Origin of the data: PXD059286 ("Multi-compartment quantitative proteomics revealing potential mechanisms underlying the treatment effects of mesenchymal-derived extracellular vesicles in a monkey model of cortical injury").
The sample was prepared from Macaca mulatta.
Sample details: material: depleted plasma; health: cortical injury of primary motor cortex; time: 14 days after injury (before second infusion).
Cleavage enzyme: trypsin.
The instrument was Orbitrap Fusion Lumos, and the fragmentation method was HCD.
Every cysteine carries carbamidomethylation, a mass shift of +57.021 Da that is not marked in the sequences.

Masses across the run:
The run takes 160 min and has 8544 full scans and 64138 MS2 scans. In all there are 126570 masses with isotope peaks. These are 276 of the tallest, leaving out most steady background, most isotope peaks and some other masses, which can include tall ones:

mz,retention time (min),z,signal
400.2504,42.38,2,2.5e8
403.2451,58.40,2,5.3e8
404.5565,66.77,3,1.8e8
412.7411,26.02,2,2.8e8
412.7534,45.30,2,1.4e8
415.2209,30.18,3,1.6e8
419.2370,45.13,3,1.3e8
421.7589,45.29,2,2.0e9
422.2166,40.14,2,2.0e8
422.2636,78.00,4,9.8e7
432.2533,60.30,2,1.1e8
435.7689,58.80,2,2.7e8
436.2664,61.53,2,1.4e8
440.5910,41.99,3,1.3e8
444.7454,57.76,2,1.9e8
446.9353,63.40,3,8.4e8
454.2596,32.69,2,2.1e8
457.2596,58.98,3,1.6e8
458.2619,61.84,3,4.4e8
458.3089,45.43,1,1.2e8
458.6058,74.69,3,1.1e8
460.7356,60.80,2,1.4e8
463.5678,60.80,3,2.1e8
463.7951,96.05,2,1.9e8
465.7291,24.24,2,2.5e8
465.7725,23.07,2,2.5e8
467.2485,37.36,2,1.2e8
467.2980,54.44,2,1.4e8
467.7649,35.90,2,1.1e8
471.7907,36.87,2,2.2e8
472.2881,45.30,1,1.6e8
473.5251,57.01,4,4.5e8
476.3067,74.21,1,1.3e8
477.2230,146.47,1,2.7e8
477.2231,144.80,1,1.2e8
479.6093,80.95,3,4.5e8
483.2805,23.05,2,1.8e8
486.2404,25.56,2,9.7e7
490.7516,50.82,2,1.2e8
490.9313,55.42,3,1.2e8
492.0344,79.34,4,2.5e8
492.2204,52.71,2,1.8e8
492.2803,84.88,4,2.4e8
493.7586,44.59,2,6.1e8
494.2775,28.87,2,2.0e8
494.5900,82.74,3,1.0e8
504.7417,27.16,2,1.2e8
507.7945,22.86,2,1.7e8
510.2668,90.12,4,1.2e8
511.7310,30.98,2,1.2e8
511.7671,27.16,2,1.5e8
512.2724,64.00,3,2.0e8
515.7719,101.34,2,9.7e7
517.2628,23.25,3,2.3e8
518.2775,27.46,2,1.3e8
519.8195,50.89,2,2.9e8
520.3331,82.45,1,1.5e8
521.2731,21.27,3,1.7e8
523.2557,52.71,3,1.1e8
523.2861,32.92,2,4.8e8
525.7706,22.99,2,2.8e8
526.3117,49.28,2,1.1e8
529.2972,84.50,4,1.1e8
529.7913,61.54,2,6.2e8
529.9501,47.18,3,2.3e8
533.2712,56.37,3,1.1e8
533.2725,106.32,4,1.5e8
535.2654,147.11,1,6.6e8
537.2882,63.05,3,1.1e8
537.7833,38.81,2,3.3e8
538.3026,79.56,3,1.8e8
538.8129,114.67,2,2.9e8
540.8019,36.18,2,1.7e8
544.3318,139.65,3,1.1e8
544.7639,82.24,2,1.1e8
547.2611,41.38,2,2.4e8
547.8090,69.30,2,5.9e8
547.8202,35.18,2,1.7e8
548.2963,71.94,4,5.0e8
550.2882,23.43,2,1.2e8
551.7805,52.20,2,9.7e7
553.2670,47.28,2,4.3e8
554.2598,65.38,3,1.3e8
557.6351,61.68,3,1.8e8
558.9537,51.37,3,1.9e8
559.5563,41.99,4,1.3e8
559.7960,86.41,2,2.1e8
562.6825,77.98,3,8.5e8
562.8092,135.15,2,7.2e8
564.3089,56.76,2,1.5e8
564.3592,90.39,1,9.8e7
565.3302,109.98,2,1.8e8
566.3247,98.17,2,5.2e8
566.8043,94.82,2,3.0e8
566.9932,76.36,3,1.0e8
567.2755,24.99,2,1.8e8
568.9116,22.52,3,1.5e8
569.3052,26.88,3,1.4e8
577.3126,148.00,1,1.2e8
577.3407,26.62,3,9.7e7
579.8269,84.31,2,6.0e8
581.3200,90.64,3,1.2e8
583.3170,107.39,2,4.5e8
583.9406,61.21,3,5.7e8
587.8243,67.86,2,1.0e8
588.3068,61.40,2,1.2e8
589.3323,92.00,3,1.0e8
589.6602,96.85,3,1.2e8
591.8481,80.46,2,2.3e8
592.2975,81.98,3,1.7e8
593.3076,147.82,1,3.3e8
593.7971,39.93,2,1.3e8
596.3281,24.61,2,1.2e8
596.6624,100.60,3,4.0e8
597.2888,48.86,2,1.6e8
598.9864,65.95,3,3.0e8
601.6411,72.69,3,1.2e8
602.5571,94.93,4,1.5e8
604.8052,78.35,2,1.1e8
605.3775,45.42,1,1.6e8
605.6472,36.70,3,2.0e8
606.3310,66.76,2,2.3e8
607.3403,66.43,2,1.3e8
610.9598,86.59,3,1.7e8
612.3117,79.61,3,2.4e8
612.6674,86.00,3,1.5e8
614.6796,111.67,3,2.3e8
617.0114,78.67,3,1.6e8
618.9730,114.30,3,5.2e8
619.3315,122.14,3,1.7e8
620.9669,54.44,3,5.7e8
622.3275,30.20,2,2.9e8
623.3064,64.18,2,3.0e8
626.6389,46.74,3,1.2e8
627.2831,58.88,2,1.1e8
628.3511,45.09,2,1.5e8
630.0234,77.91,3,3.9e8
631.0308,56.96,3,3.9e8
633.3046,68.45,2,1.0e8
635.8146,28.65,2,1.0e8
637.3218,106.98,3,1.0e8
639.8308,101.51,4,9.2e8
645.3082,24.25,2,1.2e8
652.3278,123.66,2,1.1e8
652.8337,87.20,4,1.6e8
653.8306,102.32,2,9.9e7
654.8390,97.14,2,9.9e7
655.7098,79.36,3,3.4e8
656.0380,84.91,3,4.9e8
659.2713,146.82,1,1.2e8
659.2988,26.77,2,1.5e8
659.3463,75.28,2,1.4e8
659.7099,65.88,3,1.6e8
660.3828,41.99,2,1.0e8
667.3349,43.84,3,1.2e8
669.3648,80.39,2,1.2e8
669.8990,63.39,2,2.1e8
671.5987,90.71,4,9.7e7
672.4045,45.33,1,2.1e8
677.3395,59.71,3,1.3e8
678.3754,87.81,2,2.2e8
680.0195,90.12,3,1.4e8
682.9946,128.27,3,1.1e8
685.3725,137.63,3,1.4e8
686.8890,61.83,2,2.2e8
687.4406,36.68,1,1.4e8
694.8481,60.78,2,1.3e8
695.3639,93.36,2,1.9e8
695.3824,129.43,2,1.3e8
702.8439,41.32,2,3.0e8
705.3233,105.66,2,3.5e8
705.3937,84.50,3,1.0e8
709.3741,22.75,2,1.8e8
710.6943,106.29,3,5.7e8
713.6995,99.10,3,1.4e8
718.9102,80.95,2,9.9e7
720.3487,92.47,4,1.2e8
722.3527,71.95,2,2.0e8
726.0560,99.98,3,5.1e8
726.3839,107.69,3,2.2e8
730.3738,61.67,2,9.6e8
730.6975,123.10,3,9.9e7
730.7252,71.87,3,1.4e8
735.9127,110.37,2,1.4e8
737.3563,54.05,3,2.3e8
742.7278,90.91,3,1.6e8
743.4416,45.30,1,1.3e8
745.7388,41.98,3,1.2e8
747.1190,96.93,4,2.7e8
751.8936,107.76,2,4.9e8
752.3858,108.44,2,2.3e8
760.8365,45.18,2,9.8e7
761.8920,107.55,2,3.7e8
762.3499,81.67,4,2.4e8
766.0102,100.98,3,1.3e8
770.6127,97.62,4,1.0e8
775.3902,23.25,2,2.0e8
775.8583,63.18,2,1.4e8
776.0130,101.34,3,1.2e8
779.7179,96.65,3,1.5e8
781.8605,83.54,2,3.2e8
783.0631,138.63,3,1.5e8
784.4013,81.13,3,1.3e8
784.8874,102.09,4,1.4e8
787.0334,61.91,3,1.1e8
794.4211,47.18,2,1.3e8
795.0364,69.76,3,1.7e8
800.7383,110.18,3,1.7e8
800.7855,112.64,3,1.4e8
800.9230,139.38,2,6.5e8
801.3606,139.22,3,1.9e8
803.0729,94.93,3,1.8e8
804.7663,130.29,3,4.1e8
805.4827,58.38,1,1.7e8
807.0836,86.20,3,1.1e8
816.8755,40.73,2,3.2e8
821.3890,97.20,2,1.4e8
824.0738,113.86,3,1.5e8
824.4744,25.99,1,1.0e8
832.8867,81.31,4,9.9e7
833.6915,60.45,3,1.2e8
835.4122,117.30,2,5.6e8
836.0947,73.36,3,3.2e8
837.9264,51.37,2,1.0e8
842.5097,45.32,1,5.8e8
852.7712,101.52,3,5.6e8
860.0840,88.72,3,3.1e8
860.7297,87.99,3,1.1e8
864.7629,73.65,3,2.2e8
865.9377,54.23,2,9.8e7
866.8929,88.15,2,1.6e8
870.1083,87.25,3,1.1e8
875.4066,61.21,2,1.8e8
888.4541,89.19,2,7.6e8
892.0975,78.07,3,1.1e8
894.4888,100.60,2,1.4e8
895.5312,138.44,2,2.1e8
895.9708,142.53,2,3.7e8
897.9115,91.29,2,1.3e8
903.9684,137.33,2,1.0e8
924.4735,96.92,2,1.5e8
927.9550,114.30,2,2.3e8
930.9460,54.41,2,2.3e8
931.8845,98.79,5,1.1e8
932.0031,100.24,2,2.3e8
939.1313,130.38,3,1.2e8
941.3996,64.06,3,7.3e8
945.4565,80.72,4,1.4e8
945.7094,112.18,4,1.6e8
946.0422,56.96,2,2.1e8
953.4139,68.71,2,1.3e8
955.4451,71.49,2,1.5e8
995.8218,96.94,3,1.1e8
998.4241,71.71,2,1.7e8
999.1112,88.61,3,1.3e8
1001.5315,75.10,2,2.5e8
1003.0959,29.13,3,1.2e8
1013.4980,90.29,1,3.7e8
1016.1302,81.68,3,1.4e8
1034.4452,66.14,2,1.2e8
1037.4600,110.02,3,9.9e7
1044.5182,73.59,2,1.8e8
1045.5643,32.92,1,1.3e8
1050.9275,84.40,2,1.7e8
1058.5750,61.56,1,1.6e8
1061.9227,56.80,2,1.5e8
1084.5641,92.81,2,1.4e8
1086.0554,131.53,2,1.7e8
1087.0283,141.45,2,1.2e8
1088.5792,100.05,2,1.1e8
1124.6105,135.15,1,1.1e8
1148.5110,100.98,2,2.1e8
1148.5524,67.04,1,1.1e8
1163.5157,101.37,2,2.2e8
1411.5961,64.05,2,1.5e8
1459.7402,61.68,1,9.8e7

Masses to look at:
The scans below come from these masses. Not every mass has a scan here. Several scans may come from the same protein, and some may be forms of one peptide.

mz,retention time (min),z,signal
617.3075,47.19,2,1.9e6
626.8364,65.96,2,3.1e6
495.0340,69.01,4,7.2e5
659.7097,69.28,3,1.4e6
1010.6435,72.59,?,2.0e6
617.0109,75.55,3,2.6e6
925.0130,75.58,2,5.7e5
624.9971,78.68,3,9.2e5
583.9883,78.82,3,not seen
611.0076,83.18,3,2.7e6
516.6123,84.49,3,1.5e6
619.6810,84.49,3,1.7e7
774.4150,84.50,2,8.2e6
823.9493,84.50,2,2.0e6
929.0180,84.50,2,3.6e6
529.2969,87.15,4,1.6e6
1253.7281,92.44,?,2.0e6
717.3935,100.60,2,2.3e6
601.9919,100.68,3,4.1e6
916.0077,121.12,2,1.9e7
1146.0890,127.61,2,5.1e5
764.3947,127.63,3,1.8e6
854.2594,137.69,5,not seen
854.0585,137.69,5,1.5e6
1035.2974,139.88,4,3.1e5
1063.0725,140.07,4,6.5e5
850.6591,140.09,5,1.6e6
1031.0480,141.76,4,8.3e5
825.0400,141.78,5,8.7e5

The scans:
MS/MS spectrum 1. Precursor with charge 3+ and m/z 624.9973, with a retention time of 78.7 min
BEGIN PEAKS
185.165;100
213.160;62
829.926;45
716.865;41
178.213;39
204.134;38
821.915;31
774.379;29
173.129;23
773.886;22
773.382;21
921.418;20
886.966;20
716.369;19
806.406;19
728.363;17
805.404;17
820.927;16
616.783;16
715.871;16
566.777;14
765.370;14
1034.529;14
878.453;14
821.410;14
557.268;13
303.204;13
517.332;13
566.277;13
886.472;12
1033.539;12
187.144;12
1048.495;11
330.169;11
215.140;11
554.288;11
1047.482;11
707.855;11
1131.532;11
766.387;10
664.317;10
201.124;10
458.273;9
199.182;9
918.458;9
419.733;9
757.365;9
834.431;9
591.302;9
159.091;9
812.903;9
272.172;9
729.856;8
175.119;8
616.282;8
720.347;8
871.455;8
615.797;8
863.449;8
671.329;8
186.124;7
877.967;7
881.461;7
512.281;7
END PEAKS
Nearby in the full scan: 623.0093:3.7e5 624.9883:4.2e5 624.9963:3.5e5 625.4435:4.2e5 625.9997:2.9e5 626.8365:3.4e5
Top candidate: VLLDGVQNPRPEDLVGK with an aluminium ion in place of three protons (+23.958 Da); the site is not settled (tentative)
Protein: Complement C3 (C3, H9EXI6), if the peptide is right
Identified fragments: 185.165 = a2; 213.160 = b2; 716.865 = y13++; 204.134 = y2; 821.915 = y15-H2O++; 774.379 = y14++; 566.777 = y10-NH3++ 13C; 765.370 = y14-H2O++; 1034.529 = y9; 878.453 = y16-H2O++; 303.204 = y3; 566.277 = y10-NH3++; 707.855 = y13-H2O++; 1131.532 = y10-NH3; 720.347 = b13-H2O++; 186.124 = y2-H2O

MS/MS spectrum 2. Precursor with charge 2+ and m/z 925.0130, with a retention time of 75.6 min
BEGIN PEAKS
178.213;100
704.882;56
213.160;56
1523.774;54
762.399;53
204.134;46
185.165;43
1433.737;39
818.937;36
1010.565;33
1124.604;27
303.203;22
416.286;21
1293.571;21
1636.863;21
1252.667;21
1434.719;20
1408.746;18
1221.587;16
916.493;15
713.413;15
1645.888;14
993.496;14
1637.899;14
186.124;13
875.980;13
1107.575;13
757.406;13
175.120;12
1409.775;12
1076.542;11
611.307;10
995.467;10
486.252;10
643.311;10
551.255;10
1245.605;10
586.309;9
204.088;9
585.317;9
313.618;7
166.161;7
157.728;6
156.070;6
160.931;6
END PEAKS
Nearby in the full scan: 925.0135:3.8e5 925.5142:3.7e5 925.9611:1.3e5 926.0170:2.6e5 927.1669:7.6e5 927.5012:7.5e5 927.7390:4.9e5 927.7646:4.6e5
Top candidate: VLLDGVQNPRPEDLVGK (firm)
Protein: Complement C3 (C3, H9EXI6)
Identified fragments: 704.882 = y13++; 213.160 = b2; 1523.774 = y14; 762.399 = y14++; 204.134 = y2; 185.165 = a2; 1433.737 = b13; 818.937 = y15++; 1010.565 = y9; 1124.604 = y10; 303.203 = y3; 416.286 = y4; 1636.863 = y15; 1252.667 = y11; 1408.746 = y13; 916.493 = precursor-NH3++; 1645.888 = b15; 186.124 = y2-H2O; 1107.575 = y10-NH3; 757.406 = y7; 611.307 = internal PEDLVG

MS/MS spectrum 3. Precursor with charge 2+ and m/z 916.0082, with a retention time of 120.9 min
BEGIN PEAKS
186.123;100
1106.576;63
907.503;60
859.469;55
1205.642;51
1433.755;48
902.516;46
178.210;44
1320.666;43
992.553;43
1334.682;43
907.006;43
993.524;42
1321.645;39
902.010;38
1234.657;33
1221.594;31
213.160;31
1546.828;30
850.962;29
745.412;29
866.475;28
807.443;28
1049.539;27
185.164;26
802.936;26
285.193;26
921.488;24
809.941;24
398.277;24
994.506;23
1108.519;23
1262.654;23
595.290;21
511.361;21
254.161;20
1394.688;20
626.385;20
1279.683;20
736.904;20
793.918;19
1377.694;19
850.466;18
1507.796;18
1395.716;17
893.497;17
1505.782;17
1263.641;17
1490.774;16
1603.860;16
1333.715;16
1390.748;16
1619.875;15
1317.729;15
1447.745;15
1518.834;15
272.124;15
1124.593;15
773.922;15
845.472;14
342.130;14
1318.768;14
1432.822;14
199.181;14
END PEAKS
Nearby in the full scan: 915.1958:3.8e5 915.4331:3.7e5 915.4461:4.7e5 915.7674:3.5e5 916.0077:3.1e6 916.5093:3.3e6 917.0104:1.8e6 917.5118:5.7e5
Top candidate: no reliable match

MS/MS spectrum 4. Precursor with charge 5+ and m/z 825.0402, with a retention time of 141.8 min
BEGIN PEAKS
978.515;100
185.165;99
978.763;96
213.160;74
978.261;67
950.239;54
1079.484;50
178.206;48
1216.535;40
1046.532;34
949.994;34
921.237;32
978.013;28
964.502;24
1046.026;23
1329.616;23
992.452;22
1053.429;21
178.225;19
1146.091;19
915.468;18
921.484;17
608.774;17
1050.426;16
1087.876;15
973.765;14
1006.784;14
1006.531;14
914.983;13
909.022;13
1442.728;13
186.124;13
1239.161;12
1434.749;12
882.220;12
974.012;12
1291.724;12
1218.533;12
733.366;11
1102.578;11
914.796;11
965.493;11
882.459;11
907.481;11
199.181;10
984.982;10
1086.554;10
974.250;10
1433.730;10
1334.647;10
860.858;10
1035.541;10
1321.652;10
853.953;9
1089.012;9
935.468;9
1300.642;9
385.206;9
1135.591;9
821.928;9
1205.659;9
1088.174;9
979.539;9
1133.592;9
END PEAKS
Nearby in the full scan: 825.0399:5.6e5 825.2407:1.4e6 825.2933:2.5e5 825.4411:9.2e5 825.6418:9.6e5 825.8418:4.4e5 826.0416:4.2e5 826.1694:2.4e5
Top candidate: VLLDGVQNPRPEDLVGKSLYVSVTVILHSGSDMVQAER (good)
Protein: Complement C3 (C3, H9EXI6)
Identified fragments: 185.165 = a2; 213.160 = b2; 1079.484 = y10; 1216.535 = y11; 1046.532 = y19++ 13C; 964.502 = y18++; 1046.026 = y19++; 1329.616 = y12; 992.452 = y9; 1146.091 = y21++; 608.774 = y11++; 914.983 = y17++; 1442.728 = y13; 733.366 = y6; 1102.578 = y20++; 907.481 = b17-NH3++; 1433.730 = b13; 385.206 = internal LDGV; 821.928 = y15++

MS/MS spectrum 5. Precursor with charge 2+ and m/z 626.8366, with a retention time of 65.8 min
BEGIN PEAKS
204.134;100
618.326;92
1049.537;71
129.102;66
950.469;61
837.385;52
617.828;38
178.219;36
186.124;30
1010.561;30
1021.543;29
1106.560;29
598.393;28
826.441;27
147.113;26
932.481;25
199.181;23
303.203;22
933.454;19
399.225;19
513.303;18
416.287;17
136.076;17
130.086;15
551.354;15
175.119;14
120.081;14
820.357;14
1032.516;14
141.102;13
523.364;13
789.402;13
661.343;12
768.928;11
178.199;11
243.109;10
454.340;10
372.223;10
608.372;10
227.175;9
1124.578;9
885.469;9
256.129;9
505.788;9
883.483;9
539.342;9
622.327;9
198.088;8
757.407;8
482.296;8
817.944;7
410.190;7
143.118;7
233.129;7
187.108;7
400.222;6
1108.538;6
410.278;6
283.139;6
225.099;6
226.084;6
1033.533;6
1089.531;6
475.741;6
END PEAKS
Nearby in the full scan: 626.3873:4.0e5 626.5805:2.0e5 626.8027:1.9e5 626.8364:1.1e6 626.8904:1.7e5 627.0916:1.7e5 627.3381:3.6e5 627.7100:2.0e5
Compared with scan 2, this peptide measures about 596.35 Da lighter. Recurring here: that scan's y2, y3, y4, y7 and y9. Shifted by that mass: that scan's b13 to 837.385 (b7 here), b15 to 1049.537 (b9 here).
Top candidate: QNPRPEDLVGK (firm)
Protein: Complement C3 (C3, H9EXI6)
Identified fragments: 204.134 = y2; 618.326 = precursor-NH3++; 1049.537 = b9; 129.102 = y1-H2O; 950.469 = b8; 837.385 = b7; 617.828 = precursor-H2O++; 186.124 = y2-H2O; 1010.561 = y9; 1021.543 = a9; 1106.560 = b10; 147.113 = y1; 303.203 = y3; 513.303 = y5-H2O; 416.287 = y4; 130.086 = y1-NH3; 820.357 = b7-NH3; 1032.516 = b9-NH3; 243.109 = b2; 505.788 = y9++; 757.407 = y7; 410.190 = b7-H2O++; 187.108 = y2-NH3; 225.099 = b2-H2O; 226.084 = b2-NH3; 1089.531 = b10-NH3; 475.741 = b8++

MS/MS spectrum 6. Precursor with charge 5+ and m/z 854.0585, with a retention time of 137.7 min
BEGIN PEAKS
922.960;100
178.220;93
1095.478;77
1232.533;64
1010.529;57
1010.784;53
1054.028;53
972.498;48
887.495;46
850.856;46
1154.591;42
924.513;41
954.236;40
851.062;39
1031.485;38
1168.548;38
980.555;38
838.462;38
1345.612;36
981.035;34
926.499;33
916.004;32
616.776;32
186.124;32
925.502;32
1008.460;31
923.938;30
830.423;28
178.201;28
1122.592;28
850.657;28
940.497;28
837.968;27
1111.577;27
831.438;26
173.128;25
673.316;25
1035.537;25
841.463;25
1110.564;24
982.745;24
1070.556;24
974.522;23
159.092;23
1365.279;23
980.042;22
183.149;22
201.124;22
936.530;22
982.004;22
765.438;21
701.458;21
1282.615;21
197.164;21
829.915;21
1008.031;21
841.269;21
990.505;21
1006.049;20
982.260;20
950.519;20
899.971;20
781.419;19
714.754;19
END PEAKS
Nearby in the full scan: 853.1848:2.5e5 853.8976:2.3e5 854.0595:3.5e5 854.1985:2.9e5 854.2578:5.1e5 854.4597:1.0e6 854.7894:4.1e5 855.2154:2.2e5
Top candidate: KVLLDGVQNPRPEDLVGKSLYVSVTVILHSGSDM(ox)VQAER selected as M+1 (good)
Protein: Complement C3 (C3, H9EXI6)
Identified fragments: 922.960 = y17++; 1095.478 = y10; 1232.533 = y11; 1054.028 = y19++; 972.498 = y18++; 887.495 = b16++; 838.462 = b15++ 13C; 1345.612 = y12; 916.004 = b17++; 616.776 = y11++; 1008.460 = y9; 830.423 = y15++ 13C; 940.497 = y26+++; 837.968 = b15++; 831.438 = y23+++; 673.316 = y12++; 1110.564 = y20++; 980.042 = b18++; 936.530 = b26+++; 829.915 = y15++; 950.519 = b9-NH3; 781.419 = b14++

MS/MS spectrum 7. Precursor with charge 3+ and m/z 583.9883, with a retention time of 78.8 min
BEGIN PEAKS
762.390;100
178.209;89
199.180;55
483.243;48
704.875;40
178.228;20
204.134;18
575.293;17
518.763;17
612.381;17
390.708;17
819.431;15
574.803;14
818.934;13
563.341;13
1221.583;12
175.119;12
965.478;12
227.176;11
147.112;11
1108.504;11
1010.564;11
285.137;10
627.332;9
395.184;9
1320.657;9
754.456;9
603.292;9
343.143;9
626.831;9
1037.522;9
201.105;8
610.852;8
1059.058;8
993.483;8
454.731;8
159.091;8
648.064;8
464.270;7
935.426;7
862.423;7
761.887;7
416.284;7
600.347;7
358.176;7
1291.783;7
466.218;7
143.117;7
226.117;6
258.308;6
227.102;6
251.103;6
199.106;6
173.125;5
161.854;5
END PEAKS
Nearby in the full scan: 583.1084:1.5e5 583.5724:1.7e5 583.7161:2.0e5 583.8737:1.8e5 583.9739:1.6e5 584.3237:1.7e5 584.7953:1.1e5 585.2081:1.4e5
Relative to scan 2, the neutral mass is about 99.07 Da lighter. The peaks in common include scan 2's y2, y4, y9, y13++, y14++ and y15++.
Top candidate: LLDGVQNPRPEDLVGK (firm)
Protein: Complement C3 (C3, H9EXI6)
Identified fragments: 762.390 = y14++; 199.180 = a2; 704.875 = y13++; 204.134 = y2; 819.431 = b8-H2O; 818.934 = y15++; 227.176 = b2; 147.112 = y1; 1010.564 = y9; 627.332 = y11++ 13C; 626.831 = y11++; 416.284 = y4

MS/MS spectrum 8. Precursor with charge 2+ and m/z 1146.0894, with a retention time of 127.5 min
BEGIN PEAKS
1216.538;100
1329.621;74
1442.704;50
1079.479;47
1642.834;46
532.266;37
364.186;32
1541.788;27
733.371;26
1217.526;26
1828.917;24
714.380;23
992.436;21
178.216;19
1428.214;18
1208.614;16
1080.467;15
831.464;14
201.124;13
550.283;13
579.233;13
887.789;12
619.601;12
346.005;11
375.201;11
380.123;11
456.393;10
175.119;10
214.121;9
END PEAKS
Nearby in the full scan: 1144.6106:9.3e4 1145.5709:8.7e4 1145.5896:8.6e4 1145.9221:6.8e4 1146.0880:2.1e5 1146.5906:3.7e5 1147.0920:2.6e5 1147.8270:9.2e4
Against scan 4, the neutral mass is about 1830.00 Da lighter. Shared peaks include that scan's y6, y9, y10, y11, y12 and y13.
Top candidate: SLYVSVTVILHSGSDMVQAER (firm)
Protein: Complement C3 (C3, H9EXI6)
Identified fragments: 1216.538 = y11; 1329.621 = y12; 1442.704 = y13; 1079.479 = y10; 1642.834 = y15; 532.266 = b5-H2O; 364.186 = b3; 1541.788 = y14; 733.371 = y6; 1828.917 = y17; 992.436 = y9; 831.464 = b8-H2O; 201.124 = b2; 550.283 = b5; 375.201 = y3; 175.119 = y1

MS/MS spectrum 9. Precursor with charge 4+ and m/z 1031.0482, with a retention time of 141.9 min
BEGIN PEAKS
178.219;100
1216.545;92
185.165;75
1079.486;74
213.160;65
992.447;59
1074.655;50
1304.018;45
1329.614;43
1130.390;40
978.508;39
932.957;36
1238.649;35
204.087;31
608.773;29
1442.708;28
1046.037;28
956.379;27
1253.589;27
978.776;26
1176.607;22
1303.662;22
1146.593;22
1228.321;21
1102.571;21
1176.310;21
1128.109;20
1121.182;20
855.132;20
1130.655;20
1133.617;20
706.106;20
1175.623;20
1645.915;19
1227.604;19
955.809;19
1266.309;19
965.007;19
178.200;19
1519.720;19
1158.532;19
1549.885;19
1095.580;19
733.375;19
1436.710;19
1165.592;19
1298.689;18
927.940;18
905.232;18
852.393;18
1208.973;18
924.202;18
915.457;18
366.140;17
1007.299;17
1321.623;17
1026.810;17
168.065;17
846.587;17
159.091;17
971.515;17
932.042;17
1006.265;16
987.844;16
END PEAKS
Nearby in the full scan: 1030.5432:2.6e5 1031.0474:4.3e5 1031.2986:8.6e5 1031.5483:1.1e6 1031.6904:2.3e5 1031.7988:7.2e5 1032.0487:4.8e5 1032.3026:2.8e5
The same neutral mass as scan 4, at another charge and at about the same time. Recurring here: scan 4's y9, y10, y11, y11++, y12, y13, y19++ and y20++.
Top candidate: VLLDGVQNPRPEDLVGKSLYVSVTVILHSGSDMVQAER (good)
Protein: Complement C3 (C3, H9EXI6)
Identified fragments: 1216.545 = y11; 185.165 = a2; 1079.486 = y10; 213.160 = b2; 992.447 = y9; 1329.614 = y12; 1238.649 = y23++; 608.773 = y11++; 1442.708 = y13; 1046.037 = y19++; 1303.662 = y36+++; 1102.571 = y20++; 1175.623 = y32+++; 1645.915 = b15; 733.375 = y6; 1026.810 = precursor-NH3++++

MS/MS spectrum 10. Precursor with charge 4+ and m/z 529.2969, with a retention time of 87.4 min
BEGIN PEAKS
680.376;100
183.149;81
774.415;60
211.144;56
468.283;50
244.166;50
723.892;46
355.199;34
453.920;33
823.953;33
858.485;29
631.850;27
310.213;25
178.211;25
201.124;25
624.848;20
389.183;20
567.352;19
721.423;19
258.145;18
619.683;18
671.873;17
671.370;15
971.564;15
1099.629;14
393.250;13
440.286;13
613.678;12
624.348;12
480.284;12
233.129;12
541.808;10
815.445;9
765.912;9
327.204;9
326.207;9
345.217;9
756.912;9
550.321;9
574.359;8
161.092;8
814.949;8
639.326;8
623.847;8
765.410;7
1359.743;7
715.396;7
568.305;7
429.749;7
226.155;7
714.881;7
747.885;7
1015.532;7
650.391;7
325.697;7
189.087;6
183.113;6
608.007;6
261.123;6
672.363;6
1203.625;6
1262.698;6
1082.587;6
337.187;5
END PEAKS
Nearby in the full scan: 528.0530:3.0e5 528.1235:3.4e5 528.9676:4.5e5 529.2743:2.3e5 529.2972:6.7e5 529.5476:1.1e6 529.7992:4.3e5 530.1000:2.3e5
Top candidate: SGIPIVTSPYQIHFTKTPK (firm)
Protein: Complement C3 (C3, H9EXI6)
Identified fragments: 680.376 = y11++; 183.149 = internal IP-CO; 774.415 = y13++; 211.144 = internal IP; 468.283 = b5; 244.166 = y2; 723.892 = y12++; 355.199 = b4; 453.920 = y11+++; 823.953 = y14++; 858.485 = y7; 631.850 = y10++; 310.213 = internal PIV; 201.124 = internal VT; 389.183 = internal PYQ; 567.352 = b6; 721.423 = y6; 258.145 = b3; 619.683 = y16+++; 671.873 = y11-H2O++ 13C; 671.370 = y11-H2O++; 971.564 = y8; 1099.629 = y9; 440.286 = a5; 624.348 = b17+++; 233.129 = internal PY-CO; 541.808 = y9-NH3++; 815.445 = y14-NH3++; 765.912 = y13-NH3++; 327.204 = y3-H2O; 345.217 = y3; 550.321 = y9++; 574.359 = y5; 161.092 = internal TS-CO; 814.949 = y14-H2O++; 639.326 = internal PYQIH; 765.410 = y13-H2O++; 1359.743 = y11; 429.749 = y7++; 226.155 = y2-H2O; 714.881 = y12-H2O++; 650.391 = b7-H2O; 189.087 = internal TS; 183.113 = internal VT-H2O; 261.123 = internal PY; 1262.698 = y10; 337.187 = b4-H2O

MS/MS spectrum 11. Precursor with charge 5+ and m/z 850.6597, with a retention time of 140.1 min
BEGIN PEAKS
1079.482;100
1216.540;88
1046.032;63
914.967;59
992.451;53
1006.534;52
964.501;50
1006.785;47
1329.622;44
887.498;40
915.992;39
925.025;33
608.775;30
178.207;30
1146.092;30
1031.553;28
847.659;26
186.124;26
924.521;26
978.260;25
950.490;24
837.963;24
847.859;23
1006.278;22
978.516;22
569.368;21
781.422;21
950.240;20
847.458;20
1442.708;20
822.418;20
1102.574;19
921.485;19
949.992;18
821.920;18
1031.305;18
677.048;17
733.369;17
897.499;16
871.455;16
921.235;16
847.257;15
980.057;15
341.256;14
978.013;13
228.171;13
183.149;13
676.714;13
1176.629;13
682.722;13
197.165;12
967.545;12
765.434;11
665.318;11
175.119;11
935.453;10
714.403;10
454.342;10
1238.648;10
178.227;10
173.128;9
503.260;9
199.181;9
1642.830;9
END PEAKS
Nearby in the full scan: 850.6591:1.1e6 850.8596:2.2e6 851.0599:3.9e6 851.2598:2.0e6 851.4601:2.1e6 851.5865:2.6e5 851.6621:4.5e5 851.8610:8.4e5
Against scan 4, this peptide measures about 128.10 Da heavier. Shared peaks include that scan's y12, y13, y15++, y17++, y18++, y19++, y20++ and y21++. Shifted by that mass: scan 4's b2 to 341.256 (b3 here).
Top candidate: KVLLDGVQNPRPEDLVGKSLYVSVTVILHSGSDMVQAER (firm)
Protein: Complement C3 (C3, H9EXI6)
Identified fragments: 1079.482 = y10; 1216.540 = y11; 1046.032 = y19++; 914.967 = y17++; 992.451 = y9; 964.501 = y18++; 1329.622 = y12; 887.498 = b16++; 608.775 = y11++; 1146.092 = y21++; 847.659 = precursor-NH3^5 13C2; 186.124 = internal GK; 837.963 = b15++; 847.859 = precursor-NH3^5 13C3; 569.368 = b5; 781.422 = b14++; 847.458 = precursor-NH3^5 13C; 1442.708 = y13; 822.418 = y15++ 13C; 1102.574 = y20++; 821.920 = y15++; 733.369 = y6; 871.455 = y16++; 847.257 = precursor-NH3^5; 980.057 = b18++; 341.256 = b3; 228.171 = b2; 682.722 = b19+++; 665.318 = y12++; 175.119 = y1; 454.342 = b4; 1238.648 = y23++; 503.260 = y4; 1642.830 = y15

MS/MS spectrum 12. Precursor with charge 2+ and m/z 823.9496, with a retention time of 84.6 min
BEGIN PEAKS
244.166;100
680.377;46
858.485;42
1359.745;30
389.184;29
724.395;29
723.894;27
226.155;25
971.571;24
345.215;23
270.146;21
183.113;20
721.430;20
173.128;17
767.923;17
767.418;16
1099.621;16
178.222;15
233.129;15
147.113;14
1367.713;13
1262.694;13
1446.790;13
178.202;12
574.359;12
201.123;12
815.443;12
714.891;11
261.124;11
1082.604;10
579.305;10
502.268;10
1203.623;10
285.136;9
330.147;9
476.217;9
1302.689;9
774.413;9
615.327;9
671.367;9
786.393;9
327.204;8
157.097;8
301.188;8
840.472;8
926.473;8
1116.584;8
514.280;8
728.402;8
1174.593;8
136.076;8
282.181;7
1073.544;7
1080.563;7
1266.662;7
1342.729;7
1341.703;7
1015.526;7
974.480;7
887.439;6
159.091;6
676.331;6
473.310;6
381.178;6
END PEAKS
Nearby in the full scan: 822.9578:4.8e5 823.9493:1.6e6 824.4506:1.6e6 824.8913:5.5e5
Relative to scan 10, the neutral mass is about 467.27 Da lighter. Recurring here: scan 10's y7, y8, y9, y10, y11, y11++, y12++ and y13++.
Top candidate: VTSPYQIHFTKTPK (firm)
Protein: Complement C3 (C3, H9EXI6)
Identified fragments: 244.166 = y2; 680.377 = y11++; 858.485 = y7; 1359.745 = y11; 389.184 = internal PYQ; 724.395 = y12++ 13C; 723.894 = y12++; 226.155 = y2-H2O; 971.571 = y8; 345.215 = y3; 270.146 = b3-H2O; 183.113 = b2-H2O; 721.430 = y6; 173.128 = a2; 1099.621 = y9; 233.129 = internal PY-CO; 147.113 = y1; 1262.694 = y10; 1446.790 = y12; 574.359 = y5; 201.123 = b2; 815.443 = precursor-NH3++; 714.891 = y12-H2O++; 261.124 = internal PY; 1082.604 = y9-NH3; 502.268 = internal PYQI; 285.136 = internal HF; 476.217 = internal SPYQ; 1302.689 = b11; 774.413 = y13++; 671.367 = y11-H2O++; 786.393 = internal PYQIHF; 327.204 = y3-H2O; 840.472 = y7-H2O; 926.473 = b8; 514.280 = internal HFTK; 1174.593 = b10; 136.076 = immonium Y; 1073.544 = b9; 1342.729 = y11-NH3; 676.331 = b6; 473.310 = y4

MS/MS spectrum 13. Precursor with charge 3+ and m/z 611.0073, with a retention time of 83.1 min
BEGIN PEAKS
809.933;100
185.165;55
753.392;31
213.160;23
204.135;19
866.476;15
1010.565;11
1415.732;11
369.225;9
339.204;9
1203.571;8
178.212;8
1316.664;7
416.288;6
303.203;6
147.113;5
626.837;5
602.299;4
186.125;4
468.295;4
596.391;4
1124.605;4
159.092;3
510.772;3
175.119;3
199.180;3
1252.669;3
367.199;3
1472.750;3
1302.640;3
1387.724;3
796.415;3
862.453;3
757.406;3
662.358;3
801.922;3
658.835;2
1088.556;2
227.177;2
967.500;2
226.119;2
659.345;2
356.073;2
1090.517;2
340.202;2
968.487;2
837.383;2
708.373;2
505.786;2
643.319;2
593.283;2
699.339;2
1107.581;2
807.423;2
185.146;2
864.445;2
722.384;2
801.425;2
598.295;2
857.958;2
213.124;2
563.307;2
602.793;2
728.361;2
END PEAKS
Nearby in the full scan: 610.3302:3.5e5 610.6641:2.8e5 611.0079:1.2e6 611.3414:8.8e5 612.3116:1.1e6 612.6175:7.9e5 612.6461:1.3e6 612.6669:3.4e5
Compared with scan 2, the neutral mass is about 18.01 Da lighter. The peaks in common include that scan's b2, y2, y3, y4, y7, y9, y10 and y11. Shifted by that mass, divided by the ion's charge: that scan's b13 to 1415.732, y14++ to 753.392, y15++ to 809.933.
Top candidate: VLLD(-h2o)GVQNPRPEDLVGK (good)
Protein: Complement C3 (C3, H9EXI6)
Identified fragments: 809.933 = y15++; 185.165 = a2; 753.392 = y14++; 213.160 = b2; 204.135 = y2; 866.476 = y16++; 1010.565 = y9; 1415.732 = b13; 416.288 = y4; 303.203 = y3; 147.113 = y1; 626.837 = y11++; 186.125 = y2-H2O; 1124.605 = y10; 199.180 = internal LL-CO; 1252.669 = y11; 367.199 = internal LD(-h2o)GV; 757.406 = y7; 801.922 = y15-NH3++ 13C; 227.177 = internal LL; 708.373 = b13++; 505.786 = y9++; 1107.581 = y10-NH3; 801.425 = y15-NH3++; 857.958 = y16-NH3++

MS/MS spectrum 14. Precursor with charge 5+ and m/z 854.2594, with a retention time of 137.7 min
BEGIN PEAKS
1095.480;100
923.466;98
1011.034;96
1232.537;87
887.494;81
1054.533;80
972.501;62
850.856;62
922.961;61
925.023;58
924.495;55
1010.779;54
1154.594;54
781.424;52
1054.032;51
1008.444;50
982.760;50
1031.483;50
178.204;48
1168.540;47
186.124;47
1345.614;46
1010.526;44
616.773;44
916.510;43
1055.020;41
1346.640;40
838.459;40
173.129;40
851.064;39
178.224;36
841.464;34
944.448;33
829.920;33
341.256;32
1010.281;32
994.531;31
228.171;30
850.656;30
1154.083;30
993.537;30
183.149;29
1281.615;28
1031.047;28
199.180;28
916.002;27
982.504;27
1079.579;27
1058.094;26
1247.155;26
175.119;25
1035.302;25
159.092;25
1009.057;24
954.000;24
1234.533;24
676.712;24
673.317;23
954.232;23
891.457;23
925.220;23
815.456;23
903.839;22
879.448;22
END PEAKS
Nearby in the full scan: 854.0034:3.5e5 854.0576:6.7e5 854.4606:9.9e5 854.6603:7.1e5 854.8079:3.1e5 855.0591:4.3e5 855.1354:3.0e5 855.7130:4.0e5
Top candidate: KVLLDGVQNPRPEDLVGKSLYVSVTVILHSGSDM(ox)VQAER selected as M+2 (good)
Protein: Complement C3 (C3, H9EXI6)
Identified fragments: 1095.480 = y10; 923.466 = y17++ 13C; 1232.537 = y11; 887.494 = b16++; 1054.533 = y19++ 13C; 972.501 = y18++; 922.961 = y17++; 1154.594 = y21++ 13C; 781.424 = b14++; 1054.032 = y19++; 1008.444 = y9; 1031.483 = y10-CH4SO; 1168.540 = y11-CH4SO; 1345.614 = y12; 616.773 = y11++; 916.510 = b17++ 13C; 944.448 = y9-CH4SO; 829.920 = y15++; 341.256 = b3; 228.171 = b2; 1154.083 = y21++; 1281.615 = y12-CH4SO; 916.002 = b17++; 175.119 = y1; 673.317 = y12++; 879.448 = y16++

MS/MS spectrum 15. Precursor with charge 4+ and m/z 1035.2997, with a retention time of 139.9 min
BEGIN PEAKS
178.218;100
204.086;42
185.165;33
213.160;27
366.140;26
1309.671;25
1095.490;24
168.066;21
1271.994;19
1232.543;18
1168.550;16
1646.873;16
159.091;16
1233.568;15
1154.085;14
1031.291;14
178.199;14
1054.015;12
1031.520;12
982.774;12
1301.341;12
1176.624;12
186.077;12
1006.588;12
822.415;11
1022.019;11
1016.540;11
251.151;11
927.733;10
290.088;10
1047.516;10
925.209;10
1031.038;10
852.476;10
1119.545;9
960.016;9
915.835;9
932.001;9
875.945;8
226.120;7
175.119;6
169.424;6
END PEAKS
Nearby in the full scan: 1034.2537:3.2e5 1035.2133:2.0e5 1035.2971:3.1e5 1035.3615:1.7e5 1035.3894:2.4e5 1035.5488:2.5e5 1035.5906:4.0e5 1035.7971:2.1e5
Top candidate: VLLDGVQNPRPEDLVGKSLYVSVTVILHSGSDM(ox)VQAER selected as M+1 (tentative); alternatively VLLDGVQN(deam)PRPEDLVGKSLYVSVTVILHSGSDM(ox)VQAER (speculative)
Either deamidation, or the instrument picked a heavier isotope.
Protein: Complement C3 (C3, H9EXI6), if the peptide is right
Identified fragments for the first candidate: 185.165 = a2; 213.160 = b2; 1095.490 = y10; 1232.543 = y11; 1154.085 = y21++; 1054.015 = y19++; 175.119 = y1

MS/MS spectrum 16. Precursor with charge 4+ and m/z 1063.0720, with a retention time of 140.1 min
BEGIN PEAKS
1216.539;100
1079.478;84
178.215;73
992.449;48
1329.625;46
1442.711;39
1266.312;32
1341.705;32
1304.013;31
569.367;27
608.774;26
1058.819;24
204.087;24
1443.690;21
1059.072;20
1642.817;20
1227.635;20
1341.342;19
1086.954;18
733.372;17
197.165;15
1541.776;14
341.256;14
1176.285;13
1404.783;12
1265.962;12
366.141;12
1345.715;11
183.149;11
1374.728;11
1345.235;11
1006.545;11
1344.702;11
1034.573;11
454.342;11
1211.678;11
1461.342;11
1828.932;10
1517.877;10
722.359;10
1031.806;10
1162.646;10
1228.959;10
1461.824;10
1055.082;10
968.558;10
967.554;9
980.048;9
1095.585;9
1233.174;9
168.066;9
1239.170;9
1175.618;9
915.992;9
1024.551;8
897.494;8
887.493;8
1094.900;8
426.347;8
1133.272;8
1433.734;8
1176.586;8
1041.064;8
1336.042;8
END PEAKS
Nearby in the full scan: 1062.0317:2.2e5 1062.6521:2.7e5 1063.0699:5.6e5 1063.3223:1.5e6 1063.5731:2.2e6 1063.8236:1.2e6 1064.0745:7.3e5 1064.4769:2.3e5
Same neutral mass as scan 11, in a different charge state and at about the same time. The peaks in common include that scan's y6, y9, y10, y11, y11++, y12, y13 and y15.
Top candidate: KVLLDGVQNPRPEDLVGKSLYVSVTVILHSGSDMVQAER (good)
Protein: Complement C3 (C3, H9EXI6)
Identified fragments: 1216.539 = y11; 1079.478 = y10; 992.449 = y9; 1329.625 = y12; 1442.711 = y13; 569.367 = b5; 608.774 = y11++; 1058.819 = precursor-NH3++++; 1059.072 = precursor-NH3++++ 13C; 1642.817 = y15; 1227.635 = y34+++; 733.372 = y6; 1541.776 = y14; 341.256 = b3; 1265.962 = y35+++; 1344.702 = y25++; 454.342 = b4; 1828.932 = y17; 968.558 = b9 13C; 967.554 = b9; 980.048 = b18++; 1175.618 = y32+++; 915.992 = b17++; 887.493 = b16++; 1094.900 = y30+++; 426.347 = a4

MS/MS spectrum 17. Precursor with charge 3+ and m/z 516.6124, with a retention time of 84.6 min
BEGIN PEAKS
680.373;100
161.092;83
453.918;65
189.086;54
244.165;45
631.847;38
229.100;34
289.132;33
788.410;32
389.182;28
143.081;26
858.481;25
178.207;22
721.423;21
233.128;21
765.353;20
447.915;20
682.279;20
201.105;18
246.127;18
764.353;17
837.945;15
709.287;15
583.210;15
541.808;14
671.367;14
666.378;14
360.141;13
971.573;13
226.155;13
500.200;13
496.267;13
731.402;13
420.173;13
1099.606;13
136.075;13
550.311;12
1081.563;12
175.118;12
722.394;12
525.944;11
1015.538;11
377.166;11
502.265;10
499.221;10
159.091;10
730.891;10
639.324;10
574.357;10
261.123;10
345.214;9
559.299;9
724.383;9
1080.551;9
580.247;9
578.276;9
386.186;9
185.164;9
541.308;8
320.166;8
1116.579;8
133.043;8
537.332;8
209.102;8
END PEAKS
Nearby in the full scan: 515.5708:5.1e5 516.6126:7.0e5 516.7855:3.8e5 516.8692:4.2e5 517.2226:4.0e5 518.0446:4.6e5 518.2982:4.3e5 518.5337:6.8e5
Against scan 12, the neutral mass is about 99.07 Da lighter. The two peak together, so the shorter may have broken off the longer in the ion source. Recurring here: scan 12's y2, y3, y5, y6, y7, y8 and y11++.
Top candidate: TSPYQIHFTKTPK (firm)
Protein: Complement C3 (C3, H9EXI6)
Identified fragments: 680.373 = y11++; 161.092 = a2; 453.918 = y11+++; 189.086 = b2; 244.165 = y2; 631.847 = y10++; 389.182 = internal PYQ; 858.481 = y7; 721.423 = y6; 541.808 = y9-NH3++; 671.367 = y11-H2O++; 971.573 = y8; 226.155 = y2-H2O; 136.075 = immonium Y; 550.311 = y9++; 502.265 = internal PYQI; 639.324 = internal PYQIH; 574.357 = y5; 345.214 = y3; 541.308 = y9-H2O++

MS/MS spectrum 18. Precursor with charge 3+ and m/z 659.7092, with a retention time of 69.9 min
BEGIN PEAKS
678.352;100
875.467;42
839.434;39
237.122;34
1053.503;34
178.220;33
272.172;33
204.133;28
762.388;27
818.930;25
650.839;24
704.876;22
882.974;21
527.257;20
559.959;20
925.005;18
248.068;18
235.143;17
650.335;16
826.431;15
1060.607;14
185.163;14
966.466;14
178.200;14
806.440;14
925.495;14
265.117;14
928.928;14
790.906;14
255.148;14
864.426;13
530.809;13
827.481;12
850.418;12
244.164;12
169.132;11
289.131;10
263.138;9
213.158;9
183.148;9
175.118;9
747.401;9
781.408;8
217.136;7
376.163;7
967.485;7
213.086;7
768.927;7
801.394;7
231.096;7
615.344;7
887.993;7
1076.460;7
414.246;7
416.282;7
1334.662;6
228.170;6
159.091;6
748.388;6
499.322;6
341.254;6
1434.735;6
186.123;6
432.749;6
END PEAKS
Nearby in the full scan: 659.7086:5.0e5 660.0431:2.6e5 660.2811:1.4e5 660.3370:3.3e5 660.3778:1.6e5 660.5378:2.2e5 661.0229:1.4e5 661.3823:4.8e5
Relative to scan 2, this peptide measures about 128.09 Da heavier. The peaks in common include scan 2's y2, y4, y13++, y14++ and y15++. Shifted by that mass: that scan's b2 to 341.254 (b3 here).
Top candidate: KVLLDGVQNPRPEDLVGK (good)
Protein: Complement C3 (C3, H9EXI6)
Identified fragments: 875.467 = y16++; 204.133 = y2; 762.388 = y14++; 818.930 = y15++; 704.876 = y13++; 925.005 = y17++; 781.408 = b14++; 416.282 = y4; 228.170 = b2; 341.254 = b3; 186.123 = y2-H2O

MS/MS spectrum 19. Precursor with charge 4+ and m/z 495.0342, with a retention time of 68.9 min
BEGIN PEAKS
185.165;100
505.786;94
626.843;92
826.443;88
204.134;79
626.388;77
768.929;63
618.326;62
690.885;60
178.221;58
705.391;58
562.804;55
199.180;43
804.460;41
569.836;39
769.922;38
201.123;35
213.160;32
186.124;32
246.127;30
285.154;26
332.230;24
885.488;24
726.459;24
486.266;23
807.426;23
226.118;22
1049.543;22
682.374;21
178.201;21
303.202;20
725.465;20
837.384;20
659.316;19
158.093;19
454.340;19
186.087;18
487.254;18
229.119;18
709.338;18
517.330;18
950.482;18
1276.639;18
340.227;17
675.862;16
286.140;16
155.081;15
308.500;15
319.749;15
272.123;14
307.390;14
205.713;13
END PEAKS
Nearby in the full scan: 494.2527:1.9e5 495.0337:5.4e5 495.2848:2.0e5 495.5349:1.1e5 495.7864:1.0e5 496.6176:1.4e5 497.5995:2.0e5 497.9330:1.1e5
Compared with scan 7, this peptide measures about 227.16 Da heavier. Shared peaks include that scan's y2 and y11++. Moved by the same mass: scan 7's b2 to 454.340 (b4 here).
Top candidate: KVLLDGVQNPRPEDLVGK (good)
Protein: Complement C3 (C3, H9EXI6)
Identified fragments: 505.786 = y9++; 626.843 = y11++; 204.134 = y2; 626.388 = b6; 618.326 = y11-NH3++; 562.804 = y10++; 186.124 = y2-H2O; 285.154 = internal GVQ; 303.202 = y3; 725.465 = b7; 454.340 = b4; 286.140 = internal LDG; 272.123 = internal DGV

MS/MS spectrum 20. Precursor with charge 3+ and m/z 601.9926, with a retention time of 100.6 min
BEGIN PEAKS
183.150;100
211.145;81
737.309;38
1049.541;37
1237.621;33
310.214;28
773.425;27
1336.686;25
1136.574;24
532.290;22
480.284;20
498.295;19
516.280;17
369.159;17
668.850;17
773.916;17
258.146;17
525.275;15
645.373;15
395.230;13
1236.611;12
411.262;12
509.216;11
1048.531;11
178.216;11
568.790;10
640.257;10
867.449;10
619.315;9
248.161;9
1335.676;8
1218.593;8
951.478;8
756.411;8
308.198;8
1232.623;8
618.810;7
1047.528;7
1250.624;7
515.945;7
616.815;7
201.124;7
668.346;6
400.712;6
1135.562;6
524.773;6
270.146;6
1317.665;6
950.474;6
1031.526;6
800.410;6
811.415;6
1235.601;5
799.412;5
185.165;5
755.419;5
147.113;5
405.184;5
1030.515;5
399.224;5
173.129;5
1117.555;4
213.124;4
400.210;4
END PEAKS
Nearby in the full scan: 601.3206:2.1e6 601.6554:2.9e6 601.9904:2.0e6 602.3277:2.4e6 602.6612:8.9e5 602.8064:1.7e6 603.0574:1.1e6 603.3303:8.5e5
Against scan 10, this peptide measures about 310.20 Da lighter. The peaks in common include scan 10's b3. Shifted by that mass, divided by the ion's charge: scan 10's y11 to 1049.541 (y8 here), y11++ to 525.275 (y8++ here), y12++ to 568.790 (y9++ here), y13++ to 619.315 (y10++ here), y14++ to 668.850 (y11++ here).
Top candidate: SGIPIVTSP(ox)YQIHFTK (fair)
Protein: Complement C3 (C3, H9EXI6), if the peptide is right
Identified fragments: 1049.541 = y8; 1237.621 = y10; 310.214 = internal PIV; 773.425 = y6; 1336.686 = y11; 1136.574 = y9; 532.290 = y4; 498.295 = internal PIVTS; 516.280 = y13+++; 668.850 = y11++; 773.916 = y13++; 258.146 = b3; 525.275 = y8++; 645.373 = y5; 395.230 = y3; 411.262 = internal PIVT; 568.790 = y9++; 619.315 = y10++; 248.161 = y2; 756.411 = y6-NH3; 147.113 = y1

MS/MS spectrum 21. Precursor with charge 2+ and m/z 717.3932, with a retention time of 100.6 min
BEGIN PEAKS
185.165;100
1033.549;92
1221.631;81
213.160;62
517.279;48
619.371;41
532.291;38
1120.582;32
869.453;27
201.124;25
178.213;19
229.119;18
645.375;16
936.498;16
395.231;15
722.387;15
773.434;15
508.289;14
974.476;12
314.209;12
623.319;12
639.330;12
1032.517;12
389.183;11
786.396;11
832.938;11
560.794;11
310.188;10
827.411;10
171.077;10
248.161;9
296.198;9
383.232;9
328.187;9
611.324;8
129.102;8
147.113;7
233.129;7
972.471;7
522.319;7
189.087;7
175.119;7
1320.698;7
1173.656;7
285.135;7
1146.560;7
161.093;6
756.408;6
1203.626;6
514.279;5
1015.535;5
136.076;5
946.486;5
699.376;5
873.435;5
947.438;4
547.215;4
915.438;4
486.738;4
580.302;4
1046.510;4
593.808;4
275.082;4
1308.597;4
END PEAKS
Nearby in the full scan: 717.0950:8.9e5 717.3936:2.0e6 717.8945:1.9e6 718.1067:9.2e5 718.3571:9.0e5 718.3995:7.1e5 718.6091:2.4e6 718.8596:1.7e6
Top candidate: IVTSPYQIHFTK (firm)
Protein: Complement C3 (C3, H9EXI6)
Identified fragments: 185.165 = a2; 1033.549 = y8; 1221.631 = y10; 213.160 = b2; 517.279 = y8++; 532.291 = y4; 1120.582 = y9; 201.124 = internal VT; 645.375 = y5; 936.498 = y7; 395.231 = y3; 773.434 = y6; 314.209 = b3; 639.330 = internal PYQIH; 389.183 = internal PYQ; 786.396 = internal PYQIHF; 560.794 = y9++; 171.077 = internal TS-H2O; 248.161 = y2; 296.198 = b3-H2O; 383.232 = b4-H2O; 611.324 = y10++; 129.102 = y1-H2O; 147.113 = y1; 189.087 = internal TS; 1320.698 = y11; 285.135 = internal HF; 161.093 = internal TS-CO; 756.408 = y6-NH3; 1203.626 = y10-H2O; 514.279 = y4-H2O; 1015.535 = y8-H2O; 136.076 = immonium Y

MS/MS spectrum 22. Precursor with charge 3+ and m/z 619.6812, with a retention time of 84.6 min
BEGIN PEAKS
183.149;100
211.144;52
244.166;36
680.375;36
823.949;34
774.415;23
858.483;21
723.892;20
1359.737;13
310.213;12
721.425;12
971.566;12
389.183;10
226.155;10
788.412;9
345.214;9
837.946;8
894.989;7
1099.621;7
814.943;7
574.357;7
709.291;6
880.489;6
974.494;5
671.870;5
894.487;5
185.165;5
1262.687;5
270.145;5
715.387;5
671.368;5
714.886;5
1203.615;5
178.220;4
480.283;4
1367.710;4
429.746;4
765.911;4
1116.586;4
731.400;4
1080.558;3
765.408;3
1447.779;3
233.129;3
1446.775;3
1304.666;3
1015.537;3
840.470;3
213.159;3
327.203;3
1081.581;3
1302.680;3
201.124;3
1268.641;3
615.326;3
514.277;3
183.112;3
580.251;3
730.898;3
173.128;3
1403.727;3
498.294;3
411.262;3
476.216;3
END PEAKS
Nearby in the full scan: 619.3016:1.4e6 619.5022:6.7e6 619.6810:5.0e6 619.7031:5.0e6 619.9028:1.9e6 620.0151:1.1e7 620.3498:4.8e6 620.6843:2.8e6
Relative to scan 12, the neutral mass is about 210.14 Da heavier. The two peak together, so the shorter may have broken off the longer in the ion source. The peaks in common include that scan's y8, y9, y10, y11, y11++, y12, y12++ and y13++. Moved by the same mass: scan 12's b2 to 411.262 (b4 here).
Top candidate: PIVTSPYQIHFTKTPK (firm)
Protein: Complement C3 (C3, H9EXI6)
Identified fragments: 183.149 = a2; 211.144 = b2; 244.166 = y2; 680.375 = y11++; 823.949 = y14++; 774.415 = y13++; 858.483 = y7; 723.892 = y12++; 1359.737 = y11; 310.213 = b3; 721.425 = y6; 971.566 = y8; 389.183 = internal PYQ; 226.155 = y2-H2O; 345.214 = y3; 1099.621 = y9; 814.943 = y14-H2O++; 574.357 = y5; 880.489 = y15++; 671.870 = y11-H2O++ 13C; 185.165 = internal IV-CO; 1262.687 = y10; 715.387 = y12-H2O++ 13C; 671.368 = y11-H2O++; 714.886 = y12-H2O++; 480.283 = b5-H2O; 1367.710 = b12-NH3; 429.746 = y7++; 765.911 = y13-H2O++ 13C; 765.408 = y13-H2O++; 1447.779 = y12 13C; 1446.775 = y12; 840.470 = y7-H2O; 213.159 = internal IV; 327.203 = y3-H2O; 201.124 = internal VT; 514.277 = internal HFTK; 183.112 = internal VT-H2O; 173.128 = internal VT-CO; 498.294 = b5; 411.262 = b4; 476.216 = internal SPYQ

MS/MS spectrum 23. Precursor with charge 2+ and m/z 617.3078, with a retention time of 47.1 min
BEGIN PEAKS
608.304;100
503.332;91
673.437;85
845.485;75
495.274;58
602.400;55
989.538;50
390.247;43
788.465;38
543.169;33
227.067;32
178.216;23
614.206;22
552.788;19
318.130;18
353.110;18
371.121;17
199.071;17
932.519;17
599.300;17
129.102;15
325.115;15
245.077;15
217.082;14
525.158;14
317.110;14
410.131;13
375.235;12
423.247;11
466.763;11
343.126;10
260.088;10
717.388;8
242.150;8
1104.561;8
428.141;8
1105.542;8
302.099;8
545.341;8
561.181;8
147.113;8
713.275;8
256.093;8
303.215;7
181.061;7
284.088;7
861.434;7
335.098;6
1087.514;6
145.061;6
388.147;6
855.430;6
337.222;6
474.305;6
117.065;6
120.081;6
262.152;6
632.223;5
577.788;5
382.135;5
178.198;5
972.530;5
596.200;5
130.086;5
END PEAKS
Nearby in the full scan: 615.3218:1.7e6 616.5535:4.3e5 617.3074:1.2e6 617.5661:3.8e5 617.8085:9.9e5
Top candidate: EDGSGDAVLSRK (firm)
Protein: Complement C3 (C3, H9EXI6)
Identified fragments: 608.304 = precursor-H2O++; 503.332 = y4; 673.437 = y6; 845.485 = y8; 495.274 = y10++; 602.400 = y5; 989.538 = y10; 390.247 = y3; 788.465 = y7; 543.169 = b6-H2O; 227.067 = b2-H2O; 614.206 = b7-H2O; 552.788 = y11++; 371.121 = b4-H2O; 932.519 = y9; 129.102 = y1-H2O; 245.077 = b2; 217.082 = a2; 317.110 = internal DGSG; 423.247 = y8++; 466.763 = y9++; 260.088 = internal DGS; 1104.561 = y11; 428.141 = b5-H2O; 302.099 = b3; 561.181 = b6; 147.113 = y1; 713.275 = b8-H2O; 303.215 = y2; 284.088 = b3-H2O; 1087.514 = b11; 145.061 = internal GS; 337.222 = y6++; 117.065 = internal GS-CO; 632.223 = b7; 130.086 = y1-NH3

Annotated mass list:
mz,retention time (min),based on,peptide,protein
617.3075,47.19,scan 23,EDGSGDAVLSRK,Complement C3 (H9EXI6)
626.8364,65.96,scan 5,QNPRPEDLVGK,Complement C3 (H9EXI6)
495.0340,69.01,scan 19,KVLLDGVQNPRPEDLVGK,Complement C3 (H9EXI6)
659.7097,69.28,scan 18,KVLLDGVQNPRPEDLVGK,Complement C3 (H9EXI6)
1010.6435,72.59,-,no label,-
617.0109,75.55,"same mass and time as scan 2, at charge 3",VLLDGVQNPRPEDLVGK,Complement C3 (H9EXI6)
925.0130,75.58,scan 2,VLLDGVQNPRPEDLVGK,Complement C3 (H9EXI6)
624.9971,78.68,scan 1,"VLLDGVQNPRPEDLVGK and an aluminium ion in place of three protons (+23.958 Da), position not fixed by the fragments (only a guess)","Complement C3 (H9EXI6), if the peptide is right"
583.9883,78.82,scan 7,LLDGVQNPRPEDLVGK,Complement C3 (H9EXI6)
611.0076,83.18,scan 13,VLLD(-h2o)GVQNPRPEDLVGK,Complement C3 (H9EXI6)
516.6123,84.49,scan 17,TSPYQIHFTKTPK,Complement C3 (H9EXI6)
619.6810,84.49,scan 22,PIVTSPYQIHFTKTPK,Complement C3 (H9EXI6)
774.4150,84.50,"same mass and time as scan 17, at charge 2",TSPYQIHFTKTPK,Complement C3 (H9EXI6)
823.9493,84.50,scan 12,VTSPYQIHFTKTPK,Complement C3 (H9EXI6)
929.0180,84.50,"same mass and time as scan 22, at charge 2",PIVTSPYQIHFTKTPK,Complement C3 (H9EXI6)
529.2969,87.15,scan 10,SGIPIVTSPYQIHFTKTPK,Complement C3 (H9EXI6)
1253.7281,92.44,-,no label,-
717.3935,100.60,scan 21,IVTSPYQIHFTK,Complement C3 (H9EXI6)
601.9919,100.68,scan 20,SGIPIVTSP(ox)YQIHFTK (uncertain),"Complement C3 (H9EXI6), if the peptide is right"
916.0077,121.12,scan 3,no label,-
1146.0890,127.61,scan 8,SLYVSVTVILHSGSDMVQAER,Complement C3 (H9EXI6)
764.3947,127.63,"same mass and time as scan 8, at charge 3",SLYVSVTVILHSGSDMVQAER,Complement C3 (H9EXI6)
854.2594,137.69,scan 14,KVLLDGVQNPRPEDLVGKSLYVSVTVILHSGSDM(ox)VQAER selected as M+2,Complement C3 (H9EXI6)
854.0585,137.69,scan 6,KVLLDGVQNPRPEDLVGKSLYVSVTVILHSGSDM(ox)VQAER selected as M+1,Complement C3 (H9EXI6)
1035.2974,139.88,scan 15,VLLDGVQNPRPEDLVGKSLYVSVTVILHSGSDM(ox)VQAER selected as M+1 (only a guess),"Complement C3 (H9EXI6), if the peptide is right"
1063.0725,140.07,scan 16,KVLLDGVQNPRPEDLVGKSLYVSVTVILHSGSDMVQAER,Complement C3 (H9EXI6)
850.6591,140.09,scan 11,KVLLDGVQNPRPEDLVGKSLYVSVTVILHSGSDMVQAER,Complement C3 (H9EXI6)
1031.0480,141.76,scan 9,VLLDGVQNPRPEDLVGKSLYVSVTVILHSGSDMVQAER,Complement C3 (H9EXI6)
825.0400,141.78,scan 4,VLLDGVQNPRPEDLVGKSLYVSVTVILHSGSDMVQAER,Complement C3 (H9EXI6)

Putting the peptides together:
- Scans 2, 4, 5, 6, 7, 8, 9, 10, 11, 12, 13, 14, 16, 17, 18, 19, 21, 22 and 23: 13 peptides of Complement C3 (C3, H9EXI6). These scans cover residues 294-362 of its 1663 residues. Scans 1, 15 and 20 may belong here too.